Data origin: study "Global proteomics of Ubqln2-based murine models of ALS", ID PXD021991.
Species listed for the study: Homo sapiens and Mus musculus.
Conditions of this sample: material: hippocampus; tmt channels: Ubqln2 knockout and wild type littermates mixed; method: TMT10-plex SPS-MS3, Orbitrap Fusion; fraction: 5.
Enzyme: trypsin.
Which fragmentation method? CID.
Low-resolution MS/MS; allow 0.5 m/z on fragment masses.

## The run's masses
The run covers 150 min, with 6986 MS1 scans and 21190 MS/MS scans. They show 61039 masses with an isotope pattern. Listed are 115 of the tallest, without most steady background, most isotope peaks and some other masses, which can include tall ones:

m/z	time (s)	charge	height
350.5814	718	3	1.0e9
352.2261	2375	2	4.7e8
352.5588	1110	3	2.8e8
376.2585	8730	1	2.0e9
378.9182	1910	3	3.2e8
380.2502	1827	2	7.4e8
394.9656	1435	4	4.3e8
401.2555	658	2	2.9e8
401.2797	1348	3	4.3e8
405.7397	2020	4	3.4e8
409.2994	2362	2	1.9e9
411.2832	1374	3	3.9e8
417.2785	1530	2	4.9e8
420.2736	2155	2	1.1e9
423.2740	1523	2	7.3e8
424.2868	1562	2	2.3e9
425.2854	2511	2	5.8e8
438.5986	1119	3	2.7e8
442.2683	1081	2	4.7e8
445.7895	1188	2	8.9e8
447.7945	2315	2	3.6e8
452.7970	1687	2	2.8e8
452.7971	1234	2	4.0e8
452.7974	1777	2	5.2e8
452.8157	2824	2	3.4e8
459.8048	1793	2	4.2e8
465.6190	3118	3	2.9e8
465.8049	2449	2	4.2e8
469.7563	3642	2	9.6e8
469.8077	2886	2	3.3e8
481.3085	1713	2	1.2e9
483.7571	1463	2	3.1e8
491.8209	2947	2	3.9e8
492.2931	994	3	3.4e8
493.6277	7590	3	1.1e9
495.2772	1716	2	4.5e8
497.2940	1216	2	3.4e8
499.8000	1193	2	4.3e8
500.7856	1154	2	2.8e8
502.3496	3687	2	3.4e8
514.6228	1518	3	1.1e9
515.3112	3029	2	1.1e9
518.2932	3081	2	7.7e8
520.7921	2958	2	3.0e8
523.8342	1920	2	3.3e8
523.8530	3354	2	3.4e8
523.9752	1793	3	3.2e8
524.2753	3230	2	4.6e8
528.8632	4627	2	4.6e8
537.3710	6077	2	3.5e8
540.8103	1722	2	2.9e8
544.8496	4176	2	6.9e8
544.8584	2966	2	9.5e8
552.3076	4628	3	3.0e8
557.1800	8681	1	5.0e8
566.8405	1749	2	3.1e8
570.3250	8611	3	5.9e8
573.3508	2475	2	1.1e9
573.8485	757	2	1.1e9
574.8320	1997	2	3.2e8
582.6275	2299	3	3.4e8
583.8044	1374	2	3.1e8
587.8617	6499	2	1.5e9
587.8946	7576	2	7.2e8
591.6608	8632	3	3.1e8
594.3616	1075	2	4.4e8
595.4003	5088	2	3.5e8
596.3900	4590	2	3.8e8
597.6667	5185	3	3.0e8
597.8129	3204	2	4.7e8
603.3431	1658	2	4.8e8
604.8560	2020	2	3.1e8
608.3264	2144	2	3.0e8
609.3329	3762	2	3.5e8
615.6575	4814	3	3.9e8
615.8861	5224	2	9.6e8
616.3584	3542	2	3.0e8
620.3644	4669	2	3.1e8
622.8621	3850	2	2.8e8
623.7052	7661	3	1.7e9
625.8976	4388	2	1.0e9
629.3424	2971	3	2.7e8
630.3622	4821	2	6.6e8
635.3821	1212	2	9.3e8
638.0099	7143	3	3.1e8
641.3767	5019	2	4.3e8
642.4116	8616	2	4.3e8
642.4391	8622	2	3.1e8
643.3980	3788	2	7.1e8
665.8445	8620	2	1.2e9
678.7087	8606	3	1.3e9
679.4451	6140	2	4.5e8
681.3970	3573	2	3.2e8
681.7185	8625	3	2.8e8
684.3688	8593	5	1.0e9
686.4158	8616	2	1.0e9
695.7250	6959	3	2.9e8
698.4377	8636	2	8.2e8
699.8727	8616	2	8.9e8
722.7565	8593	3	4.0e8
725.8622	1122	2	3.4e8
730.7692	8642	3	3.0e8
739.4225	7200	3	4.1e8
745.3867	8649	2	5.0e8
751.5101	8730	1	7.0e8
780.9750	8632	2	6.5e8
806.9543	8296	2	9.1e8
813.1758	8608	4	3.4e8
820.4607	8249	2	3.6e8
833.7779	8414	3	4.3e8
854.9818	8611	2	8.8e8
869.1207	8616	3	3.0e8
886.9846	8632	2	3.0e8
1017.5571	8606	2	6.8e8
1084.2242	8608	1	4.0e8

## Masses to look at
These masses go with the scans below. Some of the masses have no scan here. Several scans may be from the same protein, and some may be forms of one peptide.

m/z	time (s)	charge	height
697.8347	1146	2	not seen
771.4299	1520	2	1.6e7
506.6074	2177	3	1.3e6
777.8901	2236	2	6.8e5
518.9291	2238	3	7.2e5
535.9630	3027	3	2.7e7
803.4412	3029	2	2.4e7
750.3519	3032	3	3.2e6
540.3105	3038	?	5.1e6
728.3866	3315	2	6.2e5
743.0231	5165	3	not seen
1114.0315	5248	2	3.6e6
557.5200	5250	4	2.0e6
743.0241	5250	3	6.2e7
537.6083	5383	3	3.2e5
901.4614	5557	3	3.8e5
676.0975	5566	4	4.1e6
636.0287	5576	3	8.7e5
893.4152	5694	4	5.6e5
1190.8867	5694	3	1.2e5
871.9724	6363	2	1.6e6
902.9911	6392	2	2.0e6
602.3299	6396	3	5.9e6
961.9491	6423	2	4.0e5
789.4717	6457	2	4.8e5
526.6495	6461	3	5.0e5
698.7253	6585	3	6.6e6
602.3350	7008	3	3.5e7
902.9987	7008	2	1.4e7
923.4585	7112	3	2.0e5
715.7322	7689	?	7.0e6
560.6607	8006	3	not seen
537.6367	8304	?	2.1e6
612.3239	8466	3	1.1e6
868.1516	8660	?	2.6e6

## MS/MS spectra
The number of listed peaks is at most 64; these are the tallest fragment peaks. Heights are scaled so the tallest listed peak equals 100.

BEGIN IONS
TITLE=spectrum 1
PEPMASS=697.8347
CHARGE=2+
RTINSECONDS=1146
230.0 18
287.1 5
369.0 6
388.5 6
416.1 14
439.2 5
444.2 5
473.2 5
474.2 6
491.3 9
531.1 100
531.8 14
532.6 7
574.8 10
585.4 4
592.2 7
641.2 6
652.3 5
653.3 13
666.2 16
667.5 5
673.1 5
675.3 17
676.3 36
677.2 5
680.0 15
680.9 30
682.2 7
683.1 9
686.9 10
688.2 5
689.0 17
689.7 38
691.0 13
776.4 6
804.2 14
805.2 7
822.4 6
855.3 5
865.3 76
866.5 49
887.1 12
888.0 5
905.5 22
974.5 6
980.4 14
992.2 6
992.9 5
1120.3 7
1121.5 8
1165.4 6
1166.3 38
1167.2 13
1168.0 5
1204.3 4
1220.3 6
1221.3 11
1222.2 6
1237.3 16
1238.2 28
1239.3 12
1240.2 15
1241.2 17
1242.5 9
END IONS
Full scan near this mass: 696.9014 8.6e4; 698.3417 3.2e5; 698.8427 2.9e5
Candidate: not identified

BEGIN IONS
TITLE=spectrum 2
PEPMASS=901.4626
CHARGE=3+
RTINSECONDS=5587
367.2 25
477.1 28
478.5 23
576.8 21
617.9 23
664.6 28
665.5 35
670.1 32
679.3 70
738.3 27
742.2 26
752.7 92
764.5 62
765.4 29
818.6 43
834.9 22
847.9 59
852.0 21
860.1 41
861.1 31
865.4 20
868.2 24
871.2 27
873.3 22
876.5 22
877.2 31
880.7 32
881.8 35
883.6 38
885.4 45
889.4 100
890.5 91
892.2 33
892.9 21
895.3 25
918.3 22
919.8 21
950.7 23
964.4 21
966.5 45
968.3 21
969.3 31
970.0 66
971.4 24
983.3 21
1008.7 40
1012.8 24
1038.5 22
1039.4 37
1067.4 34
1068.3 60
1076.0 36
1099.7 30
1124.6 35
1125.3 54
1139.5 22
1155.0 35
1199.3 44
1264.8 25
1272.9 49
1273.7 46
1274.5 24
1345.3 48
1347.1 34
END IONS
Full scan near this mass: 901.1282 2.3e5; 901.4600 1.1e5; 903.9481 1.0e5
Candidate: (+229.16)-HSPGEITGPGGHFMTSDSSLTK(+229.16) isolated at M+1
Confidence in the match: 0.99
Alternatives: none close
From: Microtubule-associated protein 1A (Map1a, Q9QYR6)
What each peak is:
| m/z | ion |
|---|---|
| 367.2 | b_1 |
| 477.1 | y_2 |
| 679.3 | b_12++ |
| 742.2 | y_11++ |
| 752.7 | b_13++ |
| 764.5 | y_5 |
| 765.4 | y_5 iso1 |
| 868.2 | b_15++ |
| 895.3 | prec-H2O+++ |
| 966.5 | y_7 |
| 969.3 | b_17++ |
| 983.3 | y_17++ |
| 1008.7 | b_8 |
| 1012.8 | b_18++ |
| 1038.5 | y_18-H2O++ |
| 1067.4 | y_8 |
| 1076.0 | y_19++ |
| 1124.6 | y_20++ |

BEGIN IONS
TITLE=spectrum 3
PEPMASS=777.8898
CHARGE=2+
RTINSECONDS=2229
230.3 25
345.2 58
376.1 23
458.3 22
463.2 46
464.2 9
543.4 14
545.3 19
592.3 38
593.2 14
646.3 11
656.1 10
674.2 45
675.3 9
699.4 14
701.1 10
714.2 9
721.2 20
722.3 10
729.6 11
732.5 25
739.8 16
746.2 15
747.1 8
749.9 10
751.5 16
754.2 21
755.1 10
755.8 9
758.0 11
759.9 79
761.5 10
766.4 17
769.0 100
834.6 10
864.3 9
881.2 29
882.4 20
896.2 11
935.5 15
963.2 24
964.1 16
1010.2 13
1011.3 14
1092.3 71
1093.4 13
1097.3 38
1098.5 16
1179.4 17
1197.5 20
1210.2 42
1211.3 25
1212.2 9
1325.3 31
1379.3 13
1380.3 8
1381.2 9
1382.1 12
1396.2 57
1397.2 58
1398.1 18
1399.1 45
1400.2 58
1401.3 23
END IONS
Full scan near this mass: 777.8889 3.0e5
Candidate: (+229.16)-DLSEC(+57.02)EESK(+229.16)
Confidence in the match: 0.99
Alternatives: none close
From: Glucagon-like peptide 1 receptor (Glp1r, O35659)
What each peak is:
| m/z | ion |
|---|---|
| 345.2 | b_1 |
| 376.1 | y_1 |
| 458.3 | b_2 |
| 463.2 | y_2 |
| 464.2 | y_2 iso1 |
| 545.3 | b_3 |
| 592.3 | y_3 |
| 593.2 | y_3 iso1 |
| 656.1 | b_4-H2O |
| 674.2 | b_4 |
| 675.3 | b_4 iso1 |
| 721.2 | y_4 |
| 722.3 | y_4 iso1 |
| 769.0 | prec-H2O++ |
| 864.3 | y_5-NH3 |
| 881.2 | y_5 |
| 963.2 | b_6 |
| 964.1 | b_6 iso1 |
| 1010.2 | y_6 |
| 1092.3 | b_7 |
| 1093.4 | b_7 iso1 |
| 1097.3 | y_7 |
| 1098.5 | y_7 iso1 |
| 1179.4 | b_8 |
| 1210.2 | y_8 |
| 1211.3 | y_8 iso1 |

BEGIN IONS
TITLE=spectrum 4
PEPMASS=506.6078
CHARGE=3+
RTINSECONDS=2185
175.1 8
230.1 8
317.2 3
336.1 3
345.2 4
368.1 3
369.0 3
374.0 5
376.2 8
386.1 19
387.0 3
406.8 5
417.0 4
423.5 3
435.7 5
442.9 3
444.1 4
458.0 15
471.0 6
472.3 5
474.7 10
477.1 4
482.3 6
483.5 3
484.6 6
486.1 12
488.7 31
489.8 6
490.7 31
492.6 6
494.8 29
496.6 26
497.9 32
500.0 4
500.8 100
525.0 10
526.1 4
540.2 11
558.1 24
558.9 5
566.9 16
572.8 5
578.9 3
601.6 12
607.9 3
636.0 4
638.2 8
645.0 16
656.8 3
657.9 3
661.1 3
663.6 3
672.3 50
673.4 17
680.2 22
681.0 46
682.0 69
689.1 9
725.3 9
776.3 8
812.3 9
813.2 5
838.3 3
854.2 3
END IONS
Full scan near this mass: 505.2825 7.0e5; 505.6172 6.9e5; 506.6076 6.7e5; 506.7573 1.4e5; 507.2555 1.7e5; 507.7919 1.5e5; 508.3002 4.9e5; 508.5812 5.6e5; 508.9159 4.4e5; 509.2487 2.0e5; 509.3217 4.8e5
Candidate: (+229.16)-SGPSMSSLRPNR
Confidence in the match: 0.99
Alternatives: none close
From: Isoform 3 of Elongation factor 1-delta (Eef1d, P57776-3) (or a close relative)
What each peak is:
| m/z | ion |
|---|---|
| 175.1 | y_1 |
| 317.2 | b_1 |
| 368.1 | y_3-H2O |
| 374.0 | b_2 |
| 386.1 | y_3 |
| 387.0 | y_3 iso1 |
| 488.7 | b_8++ |
| 500.8 | prec-H2O+++ |
| 540.2 | b_4-H2O |
| 566.9 | b_9++ |
| 572.8 | y_10++ |
| 601.6 | y_11++ |
| 672.3 | b_11++ |
| 689.1 | b_5 |
| 725.3 | y_6-NH3 |
| 776.3 | b_6 |
| 812.3 | y_7-NH3 |
| 813.2 | y_7-NH3 iso1 |

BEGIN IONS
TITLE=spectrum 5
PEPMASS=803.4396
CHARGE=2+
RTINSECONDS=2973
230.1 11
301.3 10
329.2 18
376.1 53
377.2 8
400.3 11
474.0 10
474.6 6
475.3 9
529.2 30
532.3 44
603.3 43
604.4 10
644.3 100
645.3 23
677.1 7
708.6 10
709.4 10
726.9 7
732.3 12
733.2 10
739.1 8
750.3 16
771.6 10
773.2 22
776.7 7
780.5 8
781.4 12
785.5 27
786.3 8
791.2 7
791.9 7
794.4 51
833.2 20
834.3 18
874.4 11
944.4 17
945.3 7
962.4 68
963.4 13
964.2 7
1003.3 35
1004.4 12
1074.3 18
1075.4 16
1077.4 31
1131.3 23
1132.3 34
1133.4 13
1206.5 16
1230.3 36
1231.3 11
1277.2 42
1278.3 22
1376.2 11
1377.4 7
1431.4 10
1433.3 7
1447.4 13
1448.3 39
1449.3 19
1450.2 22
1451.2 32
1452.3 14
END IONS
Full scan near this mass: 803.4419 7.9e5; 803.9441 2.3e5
Candidate: (+229.16)-VAEDETEAGVK(+229.16)
Confidence in the match: 0.99
Alternatives: none close
From: Amino acid transporter heavy chain SLC3A2 (Slc3a2, P10852)
What each peak is:
| m/z | ion |
|---|---|
| 301.3 | a_1 |
| 329.2 | b_1 |
| 376.1 | y_1 |
| 377.2 | y_1 iso1 |
| 400.3 | b_2 |
| 475.3 | y_2 |
| 529.2 | b_3 |
| 532.3 | y_3 |
| 603.3 | y_4 |
| 604.4 | y_4 iso1 |
| 644.3 | b_4 |
| 645.3 | b_4 iso1 |
| 732.3 | y_5 |
| 773.2 | b_5 |
| 794.4 | prec-H2O++ |
| 833.2 | y_6 |
| 874.4 | b_6 |
| 944.4 | y_7-H2O |
| 962.4 | y_7 |
| 963.4 | y_7 iso1 |
| 1003.3 | b_7 |
| 1004.4 | b_7 iso1 |
| 1074.3 | b_8 |
| 1077.4 | y_8 |
| 1131.3 | b_9 |
| 1206.5 | y_9 |
| 1230.3 | b_10 |
| 1231.3 | b_10 iso1 |
| 1277.2 | y_10 |
| 1278.3 | y_10 iso1 |

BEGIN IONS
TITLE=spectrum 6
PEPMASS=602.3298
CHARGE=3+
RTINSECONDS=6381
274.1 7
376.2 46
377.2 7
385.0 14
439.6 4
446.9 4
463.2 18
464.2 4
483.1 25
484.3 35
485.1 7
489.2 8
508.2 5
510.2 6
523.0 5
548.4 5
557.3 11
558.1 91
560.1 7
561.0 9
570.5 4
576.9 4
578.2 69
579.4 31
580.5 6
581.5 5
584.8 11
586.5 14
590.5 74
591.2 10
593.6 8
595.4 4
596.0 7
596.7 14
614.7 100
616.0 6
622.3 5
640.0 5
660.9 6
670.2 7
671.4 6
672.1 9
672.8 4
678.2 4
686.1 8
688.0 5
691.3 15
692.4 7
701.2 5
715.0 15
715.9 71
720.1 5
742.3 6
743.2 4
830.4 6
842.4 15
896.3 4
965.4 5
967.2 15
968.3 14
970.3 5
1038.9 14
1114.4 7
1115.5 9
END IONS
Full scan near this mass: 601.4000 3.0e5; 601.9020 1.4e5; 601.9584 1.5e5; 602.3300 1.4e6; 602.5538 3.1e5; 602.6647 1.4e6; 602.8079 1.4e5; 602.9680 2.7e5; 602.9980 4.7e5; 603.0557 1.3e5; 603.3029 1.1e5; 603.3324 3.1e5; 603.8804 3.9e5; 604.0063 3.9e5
Candidate: (+229.16)-TYATTEAFIDSK(+229.16)
Confidence in the match: 0.99
Alternatives: none close
From: Synapsin-3 (Syn3, Q8JZP2)
What each peak is:
| m/z | ion |
|---|---|
| 376.2 | y_1 |
| 377.2 | y_1 iso1 |
| 463.2 | y_2 |
| 464.2 | y_2 iso1 |
| 484.3 | b_7++ |
| 558.1 | b_8++ |
| 570.5 | y_8++ |
| 578.2 | y_3 |
| 614.7 | b_9++ |
| 672.1 | b_10++ |
| 691.3 | y_4 |
| 692.4 | y_4 iso1 |
| 715.9 | b_11++ |
| 896.3 | b_6 |
| 967.2 | b_7 |
| 1114.4 | b_8 |

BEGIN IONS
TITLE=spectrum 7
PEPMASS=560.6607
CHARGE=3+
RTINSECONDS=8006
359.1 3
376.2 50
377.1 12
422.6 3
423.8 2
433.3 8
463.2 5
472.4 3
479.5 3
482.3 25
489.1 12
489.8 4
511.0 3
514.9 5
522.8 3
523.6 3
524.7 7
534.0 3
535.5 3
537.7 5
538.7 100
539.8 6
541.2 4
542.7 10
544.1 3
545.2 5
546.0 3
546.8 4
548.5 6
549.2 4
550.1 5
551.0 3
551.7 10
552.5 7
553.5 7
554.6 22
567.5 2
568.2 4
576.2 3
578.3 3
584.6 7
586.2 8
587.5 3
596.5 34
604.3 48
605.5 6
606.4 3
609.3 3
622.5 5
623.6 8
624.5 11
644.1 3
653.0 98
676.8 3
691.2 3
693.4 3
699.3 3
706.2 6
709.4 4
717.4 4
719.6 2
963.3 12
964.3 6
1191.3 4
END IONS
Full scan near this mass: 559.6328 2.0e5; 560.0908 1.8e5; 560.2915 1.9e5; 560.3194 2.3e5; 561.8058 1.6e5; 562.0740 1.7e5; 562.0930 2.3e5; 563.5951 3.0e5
Candidate: (+229.16)-FTVEQEIDLK(+229.16)
Confidence in the match: 0.99
Alternatives: none close
From: Neuroserpin (Serpini1, O35684)
What each peak is:
| m/z | ion |
|---|---|
| 376.2 | y_1 |
| 482.3 | b_6++ |
| 489.1 | y_2 |
| 538.7 | b_7++ |
| 554.6 | prec-H2O+++ |
| 586.2 | y_3-H2O |
| 596.5 | b_8++ |
| 604.3 | y_3 |
| 653.0 | b_9++ |
| 699.3 | y_4-H2O |
| 706.2 | b_4 |
| 717.4 | y_4 |
| 963.3 | b_6 |
| 964.3 | b_6 iso1 |

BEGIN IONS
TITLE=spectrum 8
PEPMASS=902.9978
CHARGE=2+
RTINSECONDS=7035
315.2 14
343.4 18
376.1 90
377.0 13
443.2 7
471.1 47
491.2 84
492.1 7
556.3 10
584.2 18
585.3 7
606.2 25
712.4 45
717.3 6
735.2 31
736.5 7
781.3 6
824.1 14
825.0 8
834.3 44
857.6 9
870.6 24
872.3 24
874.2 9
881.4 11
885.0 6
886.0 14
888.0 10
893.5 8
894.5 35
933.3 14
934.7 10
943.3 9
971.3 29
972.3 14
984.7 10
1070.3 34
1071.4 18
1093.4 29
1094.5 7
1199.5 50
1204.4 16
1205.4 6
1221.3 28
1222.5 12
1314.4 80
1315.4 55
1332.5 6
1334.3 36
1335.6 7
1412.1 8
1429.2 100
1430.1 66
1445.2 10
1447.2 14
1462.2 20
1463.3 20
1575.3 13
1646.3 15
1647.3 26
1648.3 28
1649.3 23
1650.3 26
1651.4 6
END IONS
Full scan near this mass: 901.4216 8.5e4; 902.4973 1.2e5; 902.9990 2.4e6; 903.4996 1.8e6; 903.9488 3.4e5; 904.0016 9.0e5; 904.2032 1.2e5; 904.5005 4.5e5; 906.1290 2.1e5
Candidate: (+229.16)-LQIQC(+57.02)VVEDDK(+229.16)
Confidence in the match: 0.99
Alternatives: none close
From: Isoform 3 of Elongation factor 1-delta (Eef1d, P57776-3) (or a close relative)
What each peak is:
| m/z | ion |
|---|---|
| 315.2 | a_1 |
| 376.1 | y_1 |
| 377.0 | y_1 iso1 |
| 443.2 | a_2 |
| 471.1 | b_2 |
| 491.2 | y_2 |
| 492.1 | y_2 iso1 |
| 556.3 | a_3 |
| 584.2 | b_3 |
| 585.3 | b_3 iso1 |
| 606.2 | y_3 |
| 712.4 | b_4 |
| 717.3 | y_4-H2O |
| 735.2 | y_4 |
| 834.3 | y_5 |
| 872.3 | b_5 |
| 933.3 | y_6 |
| 971.3 | b_6 |
| 972.3 | b_6 iso1 |
| 1070.3 | b_7 |
| 1071.4 | b_7 iso1 |
| 1093.4 | y_7 |
| 1094.5 | y_7 iso1 |
| 1199.5 | b_8 |
| 1204.4 | y_8-NH3 |
| 1205.4 | y_8-NH3 iso1 |
| 1221.3 | y_8 |
| 1222.5 | y_8 iso1 |
| 1314.4 | b_9 |
| 1315.4 | b_9 iso1 |
| 1334.3 | y_9 |

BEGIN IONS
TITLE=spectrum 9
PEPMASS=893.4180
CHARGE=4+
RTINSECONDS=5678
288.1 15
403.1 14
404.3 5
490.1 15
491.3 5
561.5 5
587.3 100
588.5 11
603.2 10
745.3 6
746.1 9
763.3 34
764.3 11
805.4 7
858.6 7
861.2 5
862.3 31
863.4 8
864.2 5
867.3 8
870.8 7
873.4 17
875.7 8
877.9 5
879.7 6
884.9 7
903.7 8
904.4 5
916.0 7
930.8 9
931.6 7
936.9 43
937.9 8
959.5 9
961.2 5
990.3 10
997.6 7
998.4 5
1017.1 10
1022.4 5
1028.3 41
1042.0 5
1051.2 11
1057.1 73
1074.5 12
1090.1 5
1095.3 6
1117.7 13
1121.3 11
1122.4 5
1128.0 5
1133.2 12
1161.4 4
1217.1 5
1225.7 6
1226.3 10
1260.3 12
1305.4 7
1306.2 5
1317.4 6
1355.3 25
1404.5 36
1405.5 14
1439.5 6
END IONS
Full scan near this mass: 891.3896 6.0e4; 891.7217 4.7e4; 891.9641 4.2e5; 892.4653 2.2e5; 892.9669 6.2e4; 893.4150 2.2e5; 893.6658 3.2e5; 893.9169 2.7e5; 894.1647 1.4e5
Candidate: (+229.16)-NNQETK(+229.16)PSDDENSDNSSEC(+57.02)VVC(+57.02)LSDLR
Confidence in the match: 0.99
Alternatives: none close
From: E3 ubiquitin-protein ligase MGRN1 (Mgrn1, Q9D074)
What each peak is:
| m/z | ion |
|---|---|
| 288.1 | y_2 |
| 403.1 | y_3 |
| 490.1 | y_4 |
| 587.3 | b_6++ |
| 603.2 | y_5 |
| 745.3 | y_6-H2O |
| 763.3 | y_6 |
| 764.3 | y_6 iso1 |
| 862.3 | y_7 |
| 863.4 | y_7 iso1 |
| 870.8 | y_15++ |
| 916.0 | b_12++ |
| 959.5 | b_13++ |
| 1017.1 | b_14++ |
| 1117.7 | b_16++ |
| 1161.4 | b_17++ |
| 1225.7 | b_18++ |
| 1305.4 | b_19++ |
| 1355.3 | b_20++ |
| 1404.5 | b_21++ |

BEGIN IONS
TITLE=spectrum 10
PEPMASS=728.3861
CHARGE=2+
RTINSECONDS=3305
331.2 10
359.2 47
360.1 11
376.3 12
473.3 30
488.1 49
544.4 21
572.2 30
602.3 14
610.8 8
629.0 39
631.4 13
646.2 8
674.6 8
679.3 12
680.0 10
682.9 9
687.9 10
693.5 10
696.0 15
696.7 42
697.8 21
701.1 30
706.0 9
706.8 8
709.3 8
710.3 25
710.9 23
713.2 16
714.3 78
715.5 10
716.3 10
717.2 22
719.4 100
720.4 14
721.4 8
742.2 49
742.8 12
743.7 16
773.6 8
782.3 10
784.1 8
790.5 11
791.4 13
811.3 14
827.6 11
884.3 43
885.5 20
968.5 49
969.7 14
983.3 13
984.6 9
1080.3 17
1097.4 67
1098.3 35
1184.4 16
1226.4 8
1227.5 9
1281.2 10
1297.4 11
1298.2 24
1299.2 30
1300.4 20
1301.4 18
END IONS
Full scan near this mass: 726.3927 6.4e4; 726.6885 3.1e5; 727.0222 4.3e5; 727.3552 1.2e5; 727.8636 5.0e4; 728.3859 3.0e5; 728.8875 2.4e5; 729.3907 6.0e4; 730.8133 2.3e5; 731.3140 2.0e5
Candidate: (+229.16)-ENVGLPEESPR
Confidence in the match: 0.99
Alternatives: none close
From: Protein ELYS (Ahctf1, Q8CJF7)
What each peak is:
| m/z | ion |
|---|---|
| 331.2 | a_1 |
| 359.2 | y_3 or b_1 |
| 473.3 | b_2 |
| 488.1 | y_4 |
| 544.4 | a_3 |
| 572.2 | b_3 |
| 629.0 | b_4 |
| 714.3 | y_6 |
| 719.4 | prec-H2O++ |
| 742.2 | b_5 |
| 884.3 | y_8 |
| 885.5 | y_8 iso1 |
| 968.5 | b_7 |
| 969.7 | b_7 iso1 |
| 983.3 | y_9 |
| 1097.4 | y_10 |
| 1098.3 | y_10 iso1 |
| 1184.4 | b_9 |

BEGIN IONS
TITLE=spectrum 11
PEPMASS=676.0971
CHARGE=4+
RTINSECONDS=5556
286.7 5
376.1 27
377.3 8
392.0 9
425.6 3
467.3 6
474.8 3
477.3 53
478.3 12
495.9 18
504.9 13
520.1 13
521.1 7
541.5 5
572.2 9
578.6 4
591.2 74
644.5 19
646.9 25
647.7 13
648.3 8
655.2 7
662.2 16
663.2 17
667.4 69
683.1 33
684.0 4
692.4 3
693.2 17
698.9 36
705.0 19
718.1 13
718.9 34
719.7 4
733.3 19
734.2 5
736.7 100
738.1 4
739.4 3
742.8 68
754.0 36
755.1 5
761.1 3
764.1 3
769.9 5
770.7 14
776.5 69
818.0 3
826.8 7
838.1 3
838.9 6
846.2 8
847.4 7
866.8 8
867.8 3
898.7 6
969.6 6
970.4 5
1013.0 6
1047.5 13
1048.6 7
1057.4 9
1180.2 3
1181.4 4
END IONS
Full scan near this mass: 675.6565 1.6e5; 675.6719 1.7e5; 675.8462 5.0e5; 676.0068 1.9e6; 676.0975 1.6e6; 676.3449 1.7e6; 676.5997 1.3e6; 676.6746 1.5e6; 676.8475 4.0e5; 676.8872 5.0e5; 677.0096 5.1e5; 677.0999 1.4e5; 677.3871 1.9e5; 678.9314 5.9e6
Candidate: (+229.16)-HSPGEITGPGGHFMTSDSSLTK(+229.16)
Confidence in the match: 0.95
Alternatives: none close
From: Microtubule-associated protein 1A (Map1a, Q9QYR6)
What each peak is:
| m/z | ion |
|---|---|
| 376.1 | y_1 |
| 377.3 | y_1 iso1 |
| 477.3 | y_2 |
| 478.3 | y_2 iso1 |
| 495.9 | b_8-H2O++ or b_13-H2O+++ |
| 504.9 | b_8++ |
| 572.2 | y_3-H2O |
| 646.9 | b_17+++ |
| 698.9 | y_18+++ |
| 705.0 | b_19+++ |
| 718.1 | y_19+++ |
| 770.7 | y_12++ |
| 776.5 | b_21+++ |
| 818.0 | b_14++ |
| 969.6 | b_17++ |
| 1013.0 | b_18++ |
| 1047.5 | y_18++ or b_19-H2O++ |

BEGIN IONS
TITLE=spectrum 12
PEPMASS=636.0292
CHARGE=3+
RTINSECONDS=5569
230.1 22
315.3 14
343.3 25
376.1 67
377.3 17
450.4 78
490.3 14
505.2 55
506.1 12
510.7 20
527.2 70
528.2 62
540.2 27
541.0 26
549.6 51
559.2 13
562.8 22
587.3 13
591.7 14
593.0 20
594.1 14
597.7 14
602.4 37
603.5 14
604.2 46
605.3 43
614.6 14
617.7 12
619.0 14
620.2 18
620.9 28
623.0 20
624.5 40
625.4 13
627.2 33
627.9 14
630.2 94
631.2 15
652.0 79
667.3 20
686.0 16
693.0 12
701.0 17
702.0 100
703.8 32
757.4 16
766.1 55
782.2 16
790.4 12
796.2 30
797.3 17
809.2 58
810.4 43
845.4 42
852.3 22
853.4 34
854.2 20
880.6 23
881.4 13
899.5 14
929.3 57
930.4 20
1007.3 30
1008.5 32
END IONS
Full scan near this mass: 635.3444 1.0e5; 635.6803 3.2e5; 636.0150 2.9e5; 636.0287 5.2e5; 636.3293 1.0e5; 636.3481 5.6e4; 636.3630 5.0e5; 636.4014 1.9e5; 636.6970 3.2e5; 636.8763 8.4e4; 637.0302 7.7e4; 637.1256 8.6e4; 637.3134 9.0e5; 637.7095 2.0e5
Candidate: (+229.16)-SNQSYPTPVVVEK(+229.16)
Confidence in the match: 0.99
Alternatives: none close
From: RCC1 and BTB domain-containing protein 2 (Rcbtb2, Q99LJ7)
What each peak is:
| m/z | ion |
|---|---|
| 376.1 | y_1 |
| 377.3 | y_1 iso1 |
| 450.4 | y_6++ |
| 505.2 | y_2 |
| 506.1 | y_2 iso1 |
| 549.6 | y_8++ |
| 559.2 | b_3 |
| 602.4 | b_9++ |
| 604.2 | y_3 |
| 630.2 | prec-H2O+++ |
| 652.0 | b_10++ |
| 766.1 | b_12++ |
| 809.2 | b_5 |
| 899.5 | y_6 |
| 1007.3 | b_7 |

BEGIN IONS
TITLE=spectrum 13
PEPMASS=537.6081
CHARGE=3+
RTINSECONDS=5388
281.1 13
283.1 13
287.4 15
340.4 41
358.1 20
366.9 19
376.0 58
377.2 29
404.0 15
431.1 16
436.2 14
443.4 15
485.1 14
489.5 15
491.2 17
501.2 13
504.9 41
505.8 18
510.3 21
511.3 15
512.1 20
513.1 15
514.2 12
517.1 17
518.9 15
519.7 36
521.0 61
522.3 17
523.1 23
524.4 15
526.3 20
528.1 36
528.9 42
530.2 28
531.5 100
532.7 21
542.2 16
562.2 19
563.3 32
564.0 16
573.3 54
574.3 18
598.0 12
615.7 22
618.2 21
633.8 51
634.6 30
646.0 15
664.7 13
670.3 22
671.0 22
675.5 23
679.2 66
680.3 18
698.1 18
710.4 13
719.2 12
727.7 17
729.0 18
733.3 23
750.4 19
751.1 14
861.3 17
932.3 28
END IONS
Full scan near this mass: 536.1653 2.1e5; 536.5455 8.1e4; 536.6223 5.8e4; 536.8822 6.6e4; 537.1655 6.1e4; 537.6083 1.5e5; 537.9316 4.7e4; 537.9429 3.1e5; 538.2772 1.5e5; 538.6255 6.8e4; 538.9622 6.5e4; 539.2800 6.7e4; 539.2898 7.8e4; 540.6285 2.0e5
Candidate: (+229.16)-FPVC(+57.02)QAHGYFR
Confidence in the match: 0.99
Alternatives: none close
From: Serine/threonine-protein kinase STK11 (Stk11, Q9WTK7)
What each peak is:
| m/z | ion |
|---|---|
| 340.4 | y_5++ |
| 376.0 | y_6++ |
| 485.1 | y_3 |
| 519.7 | y_8++ |
| 531.5 | prec-H2O+++ |
| 542.2 | y_4 |
| 564.0 | b_8++ |
| 573.3 | b_3 |
| 574.3 | b_3 iso1 |
| 618.2 | y_10++ |
| 679.2 | y_5 |
| 680.3 | y_5 iso1 |
| 733.3 | b_4 |
| 750.4 | y_6 |

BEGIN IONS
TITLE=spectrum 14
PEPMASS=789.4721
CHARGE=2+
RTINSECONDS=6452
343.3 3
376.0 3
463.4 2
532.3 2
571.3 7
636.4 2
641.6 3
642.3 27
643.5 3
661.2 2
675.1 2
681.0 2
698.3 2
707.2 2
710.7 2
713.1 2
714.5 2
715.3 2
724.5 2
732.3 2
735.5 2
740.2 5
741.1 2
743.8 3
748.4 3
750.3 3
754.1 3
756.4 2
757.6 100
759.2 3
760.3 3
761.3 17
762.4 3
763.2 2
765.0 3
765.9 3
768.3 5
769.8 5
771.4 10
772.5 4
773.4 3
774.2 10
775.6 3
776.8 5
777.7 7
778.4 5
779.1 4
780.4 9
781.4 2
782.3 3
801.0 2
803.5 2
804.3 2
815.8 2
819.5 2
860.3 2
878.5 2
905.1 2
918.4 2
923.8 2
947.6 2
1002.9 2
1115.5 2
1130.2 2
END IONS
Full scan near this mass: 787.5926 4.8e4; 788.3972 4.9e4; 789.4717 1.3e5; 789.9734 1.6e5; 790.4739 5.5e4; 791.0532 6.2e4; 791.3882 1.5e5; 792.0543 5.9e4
Candidate: (+229.16)-QLM(+15.99)ADLVVSK(+229.16)
Confidence in the match: 0.85
Alternatives: none close
From: Synapsin-3 (Syn3, Q8JZP2)
What each peak is:
| m/z | ion |
|---|---|
| 757.6 | y_5-NH3 |
| 774.2 | y_5 |
| 780.4 | prec-H2O++ |

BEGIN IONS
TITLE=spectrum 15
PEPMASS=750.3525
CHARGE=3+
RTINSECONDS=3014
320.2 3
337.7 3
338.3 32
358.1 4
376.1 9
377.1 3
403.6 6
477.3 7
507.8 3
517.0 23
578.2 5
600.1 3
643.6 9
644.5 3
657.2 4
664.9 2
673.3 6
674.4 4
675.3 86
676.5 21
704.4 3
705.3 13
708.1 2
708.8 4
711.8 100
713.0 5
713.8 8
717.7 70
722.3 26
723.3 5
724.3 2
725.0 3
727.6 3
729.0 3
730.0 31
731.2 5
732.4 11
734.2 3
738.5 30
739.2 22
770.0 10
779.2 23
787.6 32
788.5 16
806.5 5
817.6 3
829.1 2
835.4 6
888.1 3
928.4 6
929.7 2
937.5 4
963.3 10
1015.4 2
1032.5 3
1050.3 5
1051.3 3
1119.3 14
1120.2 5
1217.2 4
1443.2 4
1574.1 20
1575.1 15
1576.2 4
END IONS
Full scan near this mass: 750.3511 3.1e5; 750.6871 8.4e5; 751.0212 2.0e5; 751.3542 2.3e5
Candidate: (+229.16)-SENSSTQSS(+79.97)PEMPTTK(+229.16)
Confidence in the match: 0.95
Alternatives: none close
From: Rap1 GTPase-activating protein 1 (Rap1gap, A2ALS5)
What each peak is:
| m/z | ion |
|---|---|
| 338.3 | y_4++ |
| 358.1 | y_1-H2O |
| 376.1 | y_1 |
| 377.1 | y_1 iso1 |
| 477.3 | y_2 |
| 517.0 | y_7++ or b_8-H2O++ |
| 578.2 | y_3 |
| 643.6 | y_9++ |
| 673.3 | b_11-H3PO4++ |
| 675.3 | y_4 |
| 717.7 | prec-H3PO4+++ |
| 722.3 | b_11++ |
| 734.2 | b_5 |
| 738.5 | b_12-H3PO4++ |
| 779.2 | b_12-H2O++ or b_12-NH3++ |
| 787.6 | b_12++ or b_13-H3PO4++ |
| 806.5 | y_5 |
| 835.4 | b_6 |
| 928.4 | b_15-H2O++ |
| 963.3 | b_7 |
| 1015.4 | y_7-NH3 |
| 1032.5 | y_7 |
| 1050.3 | b_8 |
| 1051.3 | b_8 iso1 |

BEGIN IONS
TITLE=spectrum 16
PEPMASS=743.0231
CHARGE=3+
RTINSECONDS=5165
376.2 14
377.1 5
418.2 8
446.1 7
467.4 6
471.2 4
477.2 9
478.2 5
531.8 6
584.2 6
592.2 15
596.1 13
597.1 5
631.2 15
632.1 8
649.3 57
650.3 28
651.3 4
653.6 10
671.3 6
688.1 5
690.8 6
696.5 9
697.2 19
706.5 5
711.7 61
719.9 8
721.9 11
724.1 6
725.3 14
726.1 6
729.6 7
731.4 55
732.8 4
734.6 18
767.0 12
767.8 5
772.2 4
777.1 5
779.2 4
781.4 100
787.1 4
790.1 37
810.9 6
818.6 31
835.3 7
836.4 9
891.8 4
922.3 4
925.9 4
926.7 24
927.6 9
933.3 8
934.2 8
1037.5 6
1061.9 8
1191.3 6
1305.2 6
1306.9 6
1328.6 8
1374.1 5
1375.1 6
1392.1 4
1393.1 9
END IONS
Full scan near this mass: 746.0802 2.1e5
Candidate: (+229.16)-SEPQDFQEDSWGDTK(+229.16)
Confidence in the match: 0.99
Alternatives: none close
From: Microtubule-associated protein 1A (Map1a, Q9QYR6)
What each peak is:
| m/z | ion |
|---|---|
| 376.2 | y_1 |
| 377.1 | y_1 iso1 |
| 418.2 | a_2 or y_5++ |
| 446.1 | b_2 |
| 477.2 | y_2 |
| 592.2 | y_3 |
| 596.1 | b_8++ |
| 631.2 | y_4-H2O |
| 632.1 | y_4-H2O iso1 |
| 649.3 | y_4 |
| 650.3 | y_4 iso1 |
| 653.6 | b_9++ |
| 671.3 | b_4 |
| 697.2 | b_10++ |
| 790.1 | b_11++ |
| 818.6 | b_12++ |
| 835.3 | y_5 |
| 922.3 | y_6 |
| 926.7 | b_14++ |
| 933.3 | b_6 |
| 1037.5 | y_7 |

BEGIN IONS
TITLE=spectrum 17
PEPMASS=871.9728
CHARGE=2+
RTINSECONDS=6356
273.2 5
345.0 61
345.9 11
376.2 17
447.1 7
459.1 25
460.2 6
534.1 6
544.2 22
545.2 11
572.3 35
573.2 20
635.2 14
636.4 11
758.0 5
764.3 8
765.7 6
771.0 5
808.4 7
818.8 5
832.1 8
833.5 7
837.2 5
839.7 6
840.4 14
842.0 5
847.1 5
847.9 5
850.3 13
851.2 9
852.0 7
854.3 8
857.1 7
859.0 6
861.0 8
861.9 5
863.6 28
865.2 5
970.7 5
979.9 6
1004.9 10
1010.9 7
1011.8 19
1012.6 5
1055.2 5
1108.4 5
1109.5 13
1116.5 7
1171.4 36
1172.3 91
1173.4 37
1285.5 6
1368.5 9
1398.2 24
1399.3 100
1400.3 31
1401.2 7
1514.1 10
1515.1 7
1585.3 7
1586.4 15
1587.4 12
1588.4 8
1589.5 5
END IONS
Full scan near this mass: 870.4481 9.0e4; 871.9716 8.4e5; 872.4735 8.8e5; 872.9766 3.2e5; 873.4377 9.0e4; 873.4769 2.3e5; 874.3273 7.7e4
Candidate: (+229.16)-N(+0.98)NIPYFETSAK(+229.16)
Confidence in the match: 0.70
Alternatives: (+229.16)-NN(+0.98)IPYFETSAK(+229.16) 0.30
Localization is not certain.
From: Ras-related protein Rab-7a (Rab7a, P51150)
What each peak is (best match):
| m/z | ion |
|---|---|
| 345.0 | b_1 |
| 376.2 | y_1 |
| 447.1 | y_2 |
| 459.1 | b_2 |
| 460.2 | b_2 iso1 |
| 534.1 | y_3 |
| 544.2 | a_3 |
| 572.3 | b_3 |
| 635.2 | y_4 |
| 764.3 | y_5 |
| 832.1 | b_5 |
| 1108.4 | b_7 |
| 1171.4 | y_8 |

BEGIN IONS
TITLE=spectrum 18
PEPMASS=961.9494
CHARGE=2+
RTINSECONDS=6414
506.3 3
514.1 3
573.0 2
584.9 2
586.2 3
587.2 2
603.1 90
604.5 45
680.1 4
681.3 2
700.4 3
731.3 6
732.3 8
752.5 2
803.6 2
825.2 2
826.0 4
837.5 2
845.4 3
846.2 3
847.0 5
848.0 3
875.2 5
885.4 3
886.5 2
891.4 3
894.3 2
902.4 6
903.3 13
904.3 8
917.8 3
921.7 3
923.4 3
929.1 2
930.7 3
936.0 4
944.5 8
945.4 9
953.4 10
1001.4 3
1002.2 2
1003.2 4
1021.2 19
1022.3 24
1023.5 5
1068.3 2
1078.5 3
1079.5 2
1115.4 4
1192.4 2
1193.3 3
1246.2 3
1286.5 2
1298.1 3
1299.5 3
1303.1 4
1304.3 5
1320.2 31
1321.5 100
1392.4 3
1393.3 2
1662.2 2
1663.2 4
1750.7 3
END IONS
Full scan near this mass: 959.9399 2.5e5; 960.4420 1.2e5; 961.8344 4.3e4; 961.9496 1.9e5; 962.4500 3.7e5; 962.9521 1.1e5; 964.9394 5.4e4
Candidate: (+42.01)-TSATEFENVGNQPPFSR
Confidence in the match: 0.99
Alternatives: none close
From: Spectrin beta chain, erythrocytic (Sptb, P15508)
What each peak is:
| m/z | ion |
|---|---|
| 514.1 | b_5-H2O |
| 586.2 | y_5-NH3 |
| 603.1 | y_5 |
| 731.3 | y_6 |
| 845.4 | y_7 |
| 902.4 | y_8 |
| 1001.4 | y_9 |
| 1003.2 | b_9-H2O |
| 1021.2 | b_9 |
| 1115.4 | y_10 |
| 1192.4 | b_11 |

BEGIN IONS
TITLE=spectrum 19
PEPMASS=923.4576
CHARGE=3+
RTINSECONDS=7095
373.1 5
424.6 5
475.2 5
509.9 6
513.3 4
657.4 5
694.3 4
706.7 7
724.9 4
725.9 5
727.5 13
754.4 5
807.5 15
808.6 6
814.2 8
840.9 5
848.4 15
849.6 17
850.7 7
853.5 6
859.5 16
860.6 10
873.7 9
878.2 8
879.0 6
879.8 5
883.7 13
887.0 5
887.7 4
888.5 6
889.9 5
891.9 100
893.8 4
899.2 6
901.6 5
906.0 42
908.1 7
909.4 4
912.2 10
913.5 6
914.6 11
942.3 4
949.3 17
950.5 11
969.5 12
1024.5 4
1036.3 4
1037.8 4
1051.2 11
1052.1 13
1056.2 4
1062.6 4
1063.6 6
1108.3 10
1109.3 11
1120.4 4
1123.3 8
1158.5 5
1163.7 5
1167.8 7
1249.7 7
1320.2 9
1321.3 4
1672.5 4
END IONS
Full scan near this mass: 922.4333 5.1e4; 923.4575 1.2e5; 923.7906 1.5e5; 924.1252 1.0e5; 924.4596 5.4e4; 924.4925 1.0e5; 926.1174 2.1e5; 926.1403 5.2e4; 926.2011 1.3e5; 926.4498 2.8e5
Candidate: (+229.16)-ESTFLDEGPN(+0.98)EQEITPLQHTPR
Confidence in the match: 0.65
Alternatives: (+229.16)-ESTFLDEGPNEQ(+0.98)EITPLQHTPR 0.20; (+229.16)-ESTFLDEGPNEQEITPLQ(+0.98)HTPR 0.05
Localization is not certain.
From: Microtubule-associated protein 1A (Map1a, Q9QYR6)
What each peak is (best match):
| m/z | ion |
|---|---|
| 373.1 | y_3 |
| 424.6 | y_7++ |
| 475.2 | y_8++ |
| 509.9 | y_4 |
| 694.3 | b_4 |
| 724.9 | y_12++ |
| 807.5 | b_5 |
| 808.6 | b_5 iso1 |
| 848.4 | y_7 |
| 859.5 | y_15++ |
| 949.3 | y_8 |
| 950.5 | y_8 iso1 |
| 1037.8 | y_18++ |
| 1051.2 | b_7 |
| 1062.6 | y_9 |
| 1108.3 | b_8 |
| 1320.2 | b_10 |
| 1321.3 | b_10 iso1 |

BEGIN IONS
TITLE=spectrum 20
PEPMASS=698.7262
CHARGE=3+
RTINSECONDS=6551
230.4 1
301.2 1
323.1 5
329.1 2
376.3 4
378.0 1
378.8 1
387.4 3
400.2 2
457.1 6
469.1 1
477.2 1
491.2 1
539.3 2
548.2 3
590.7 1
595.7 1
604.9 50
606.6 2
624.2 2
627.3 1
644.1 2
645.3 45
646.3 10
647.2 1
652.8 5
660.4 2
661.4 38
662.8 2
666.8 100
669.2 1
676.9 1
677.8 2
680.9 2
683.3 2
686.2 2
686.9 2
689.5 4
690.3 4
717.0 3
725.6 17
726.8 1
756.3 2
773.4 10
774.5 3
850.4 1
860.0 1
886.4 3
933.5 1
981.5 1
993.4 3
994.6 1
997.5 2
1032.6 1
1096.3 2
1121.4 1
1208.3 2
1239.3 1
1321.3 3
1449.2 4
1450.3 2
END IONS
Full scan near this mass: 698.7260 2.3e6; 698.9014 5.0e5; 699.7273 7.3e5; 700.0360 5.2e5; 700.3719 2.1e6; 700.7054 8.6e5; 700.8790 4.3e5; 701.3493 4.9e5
Candidate: (+229.16)-VQPDGPASNLLQPGDK(+229.16)
Confidence in the match: 0.99
Alternatives: none close
From: Leucine-rich repeat-containing protein 7 (Lrrc7, Q80TE7)
What each peak is:
| m/z | ion |
|---|---|
| 323.1 | y_4++ |
| 376.3 | y_1 |
| 387.4 | y_5++ |
| 457.1 | b_2 |
| 604.9 | b_10++ |
| 645.3 | y_4 |
| 646.3 | y_4 iso1 |
| 661.4 | b_11++ |
| 725.6 | b_12++ |
| 773.4 | y_5 |
| 774.5 | y_5 iso1 |
| 886.4 | y_6 |
| 1208.3 | b_10 |

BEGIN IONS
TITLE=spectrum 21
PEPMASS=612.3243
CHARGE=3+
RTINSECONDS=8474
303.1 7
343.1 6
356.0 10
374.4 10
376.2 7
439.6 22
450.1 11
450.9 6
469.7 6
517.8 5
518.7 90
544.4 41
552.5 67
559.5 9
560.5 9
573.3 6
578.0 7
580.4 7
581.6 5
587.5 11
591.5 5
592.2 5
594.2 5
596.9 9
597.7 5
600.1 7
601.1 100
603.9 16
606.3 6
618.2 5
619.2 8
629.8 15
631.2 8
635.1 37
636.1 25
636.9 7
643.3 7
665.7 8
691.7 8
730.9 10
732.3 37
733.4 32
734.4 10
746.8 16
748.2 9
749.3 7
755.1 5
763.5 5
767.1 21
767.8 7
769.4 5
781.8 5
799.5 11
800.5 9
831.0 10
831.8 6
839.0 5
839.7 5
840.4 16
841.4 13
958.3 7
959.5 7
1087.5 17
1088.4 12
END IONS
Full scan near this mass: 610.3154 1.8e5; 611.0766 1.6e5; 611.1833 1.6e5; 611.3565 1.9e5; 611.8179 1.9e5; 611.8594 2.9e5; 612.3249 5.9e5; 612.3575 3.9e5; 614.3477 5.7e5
Candidate: (+229.16)-LEFLPEEIGQM(+15.99)QR
Confidence in the match: 0.99
Alternatives: none close
From: Leucine-rich repeat-containing protein 7 (Lrrc7, Q80TE7)
What each peak is:
| m/z | ion |
|---|---|
| 303.1 | y_2 |
| 343.1 | b_1 |
| 374.4 | y_6++ |
| 439.6 | y_7++ |
| 450.1 | y_3 |
| 544.4 | b_7++ |
| 552.5 | y_9++ |
| 601.1 | b_8++ |
| 618.2 | y_5-NH3 |
| 619.2 | b_3 |
| 629.8 | b_9++ |
| 635.1 | y_5 |
| 732.3 | b_4 |
| 746.8 | y_12++ |
| 748.2 | y_6 |
| 767.1 | b_11++ |
| 831.0 | b_12++ |
| 1087.5 | b_7 |
| 1088.4 | b_7 iso1 |

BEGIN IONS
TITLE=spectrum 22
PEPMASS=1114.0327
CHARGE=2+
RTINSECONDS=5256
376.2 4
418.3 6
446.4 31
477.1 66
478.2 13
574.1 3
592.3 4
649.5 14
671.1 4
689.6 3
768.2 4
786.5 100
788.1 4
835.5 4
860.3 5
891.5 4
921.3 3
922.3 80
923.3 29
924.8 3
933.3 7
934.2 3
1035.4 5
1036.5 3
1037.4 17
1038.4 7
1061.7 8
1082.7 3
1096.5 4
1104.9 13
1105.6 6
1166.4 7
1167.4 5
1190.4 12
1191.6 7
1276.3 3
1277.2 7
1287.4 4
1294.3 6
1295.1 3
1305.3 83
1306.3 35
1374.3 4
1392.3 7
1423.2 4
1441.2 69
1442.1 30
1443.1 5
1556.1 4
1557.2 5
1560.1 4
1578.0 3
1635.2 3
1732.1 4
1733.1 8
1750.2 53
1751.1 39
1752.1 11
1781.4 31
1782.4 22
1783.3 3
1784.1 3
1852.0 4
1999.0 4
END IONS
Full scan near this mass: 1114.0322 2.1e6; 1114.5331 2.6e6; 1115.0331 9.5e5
The same neutral mass as scan 16, at another charge, but 2 min later. The peaks in common include scan 16's b_6, y_1, y_2, y_3, y_4, y_5, y_6 and y_7.
Candidate: (+229.16)-SEPQDFQEDSWGDTK(+229.16)
Confidence in the match: 0.99
Alternatives: none close
From: Microtubule-associated protein 1A (Map1a, Q9QYR6)
What each peak is:
| m/z | ion |
|---|---|
| 376.2 | y_1 |
| 418.3 | a_2 |
| 446.4 | b_2 |
| 477.1 | y_2 |
| 478.2 | y_2 iso1 |
| 574.1 | y_3-H2O |
| 592.3 | y_3 |
| 649.5 | y_4 |
| 671.1 | b_4 |
| 768.2 | b_5-H2O |
| 786.5 | b_5 |
| 835.5 | y_5 |
| 891.5 | y_13++ |
| 922.3 | y_6 |
| 923.3 | y_6 iso1 |
| 933.3 | b_6 |
| 934.2 | b_6 iso1 |
| 1037.4 | y_7 |
| 1038.4 | y_7 iso1 |
| 1061.7 | b_7 |
| 1104.9 | prec-H2O++ |
| 1166.4 | y_8 |
| 1167.4 | y_8 iso1 |
| 1190.4 | b_8 |
| 1191.6 | b_8 iso1 |
| 1276.3 | y_9-H2O |
| 1287.4 | b_9-H2O |
| 1294.3 | y_9 |
| 1295.1 | y_9 iso1 |
| 1305.3 | b_9 |
| 1306.3 | b_9 iso1 |
| 1781.4 | y_13 |
| 1782.4 | y_13 iso1 |

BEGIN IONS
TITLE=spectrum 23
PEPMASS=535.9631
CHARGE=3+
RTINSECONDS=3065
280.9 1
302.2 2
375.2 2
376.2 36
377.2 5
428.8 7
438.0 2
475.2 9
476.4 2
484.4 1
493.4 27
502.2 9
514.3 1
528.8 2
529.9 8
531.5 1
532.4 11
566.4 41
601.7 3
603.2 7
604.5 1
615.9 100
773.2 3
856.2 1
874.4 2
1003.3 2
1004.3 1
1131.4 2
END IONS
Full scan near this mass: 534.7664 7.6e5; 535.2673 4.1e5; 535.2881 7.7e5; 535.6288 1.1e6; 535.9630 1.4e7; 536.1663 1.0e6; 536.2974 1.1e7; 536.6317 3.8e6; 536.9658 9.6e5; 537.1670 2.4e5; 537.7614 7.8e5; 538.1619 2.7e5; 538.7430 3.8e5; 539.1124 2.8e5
Same neutral mass as scan 5, at another charge, but 2 min later. Recurring here: scan 5's b_5, b_6, b_7, b_9, y_1, y_2, y_3 and y_4.
Candidate: (+229.16)-VAEDETEAGVK(+229.16)
Confidence in the match: 0.99
Alternatives: none close
From: Amino acid transporter heavy chain SLC3A2 (Slc3a2, P10852)
What each peak is:
| m/z | ion |
|---|---|
| 376.2 | y_1 |
| 377.2 | y_1 iso1 |
| 428.8 | b_6-H2O++ |
| 475.2 | y_2 |
| 476.4 | y_2 iso1 |
| 493.4 | b_7-H2O++ |
| 502.2 | b_7++ |
| 528.8 | b_8-H2O++ |
| 529.9 | prec-H2O+++ |
| 532.4 | y_3 |
| 566.4 | b_9++ |
| 603.2 | y_4 |
| 615.9 | b_10++ |
| 773.2 | b_5 |
| 874.4 | b_6 |
| 1003.3 | b_7 |
| 1004.3 | b_7 iso1 |
| 1131.4 | b_9 |

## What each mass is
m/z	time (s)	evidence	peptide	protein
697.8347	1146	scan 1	no label	-
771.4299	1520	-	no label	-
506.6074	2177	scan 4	(+229.16)-SGPSMSSLRPNR	Eef1d (or a close relative)
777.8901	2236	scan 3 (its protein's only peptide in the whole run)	(+229.16)-DLSEC(+57.02)EESK(+229.16)	Glp1r (rests on one peptide)
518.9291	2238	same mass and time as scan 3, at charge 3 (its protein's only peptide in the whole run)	(+229.16)-DLSEC(+57.02)EESK(+229.16)	Glp1r (rests on one peptide)
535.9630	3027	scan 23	(+229.16)-VAEDETEAGVK(+229.16)	Slc3a2
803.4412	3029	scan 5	(+229.16)-VAEDETEAGVK(+229.16)	Slc3a2
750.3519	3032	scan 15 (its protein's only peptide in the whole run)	(+229.16)-SENSSTQSS(+79.97)PEMPTTK(+229.16)	Rap1gap (rests on one peptide)
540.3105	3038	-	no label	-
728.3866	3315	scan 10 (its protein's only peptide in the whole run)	(+229.16)-ENVGLPEESPR	Ahctf1 (rests on one peptide)
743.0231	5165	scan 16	(+229.16)-SEPQDFQEDSWGDTK(+229.16)	Map1a
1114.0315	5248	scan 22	(+229.16)-SEPQDFQEDSWGDTK(+229.16)	Map1a
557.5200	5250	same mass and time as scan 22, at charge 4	(+229.16)-SEPQDFQEDSWGDTK(+229.16)	Map1a
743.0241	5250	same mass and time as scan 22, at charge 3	(+229.16)-SEPQDFQEDSWGDTK(+229.16)	Map1a
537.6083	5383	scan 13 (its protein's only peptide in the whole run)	(+229.16)-FPVC(+57.02)QAHGYFR	Stk11 (rests on one peptide)
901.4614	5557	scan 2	(+229.16)-HSPGEITGPGGHFMTSDSSLTK(+229.16) isolated at M+1	Map1a
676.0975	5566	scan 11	(+229.16)-HSPGEITGPGGHFMTSDSSLTK(+229.16)	Map1a
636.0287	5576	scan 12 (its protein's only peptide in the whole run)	(+229.16)-SNQSYPTPVVVEK(+229.16)	Rcbtb2 (rests on one peptide)
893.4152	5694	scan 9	(+229.16)-NNQETK(+229.16)PSDDENSDNSSEC(+57.02)VVC(+57.02)LSDLR	Mgrn1
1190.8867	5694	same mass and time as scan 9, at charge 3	(+229.16)-NNQETK(+229.16)PSDDENSDNSSEC(+57.02)VVC(+57.02)LSDLR	Mgrn1
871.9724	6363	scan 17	(+229.16)-N(+0.98)NIPYFETSAK(+229.16) (site uncertain)	Rab7a
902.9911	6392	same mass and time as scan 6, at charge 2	(+229.16)-TYATTEAFIDSK(+229.16)	Syn3
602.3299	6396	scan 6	(+229.16)-TYATTEAFIDSK(+229.16)	Syn3
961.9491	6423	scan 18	(+42.01)-TSATEFENVGNQPPFSR	Sptb
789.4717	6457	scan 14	(+229.16)-QLM(+15.99)ADLVVSK(+229.16)	Syn3
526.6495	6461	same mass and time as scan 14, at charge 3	(+229.16)-QLM(+15.99)ADLVVSK(+229.16)	Syn3
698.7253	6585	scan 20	(+229.16)-VQPDGPASNLLQPGDK(+229.16)	Lrrc7
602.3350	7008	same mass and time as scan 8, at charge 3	(+229.16)-LQIQC(+57.02)VVEDDK(+229.16)	Eef1d (or a close relative)
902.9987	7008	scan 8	(+229.16)-LQIQC(+57.02)VVEDDK(+229.16)	Eef1d (or a close relative)
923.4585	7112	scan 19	(+229.16)-ESTFLDEGPN(+0.98)EQEITPLQHTPR (site uncertain)	Map1a
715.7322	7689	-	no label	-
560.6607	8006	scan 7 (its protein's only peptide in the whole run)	(+229.16)-FTVEQEIDLK(+229.16)	Serpini1 (rests on one peptide)
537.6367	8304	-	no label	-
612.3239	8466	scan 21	(+229.16)-LEFLPEEIGQM(+15.99)QR	Lrrc7
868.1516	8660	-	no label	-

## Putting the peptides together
- Scans 2, 11, 16, 19 and 22: 3 peptides of Microtubule-associated protein 1A (Map1a, Q9QYR6). These scans cover residues 1014-1028, 1288-1309 and 1698-1719 of its 2776 residues.
- Scans 4 and 8: 2 peptides of Isoform 3 of Elongation factor 1-delta (Eef1d, P57776-3). These scans cover residues 367-378 and 622-632 of its 660 residues. Each could also come from a close relative.
- Scans 6 and 14: 2 peptides of Synapsin-3 (Syn3, Q8JZP2). These scans cover residues 278-289 and 382-391 of its 579 residues.
- Scans 20 and 21: 2 peptides of Leucine-rich repeat-containing protein 7 (Lrrc7, Q80TE7). These scans cover residues 357-369 and 1437-1452 of its 1490 residues.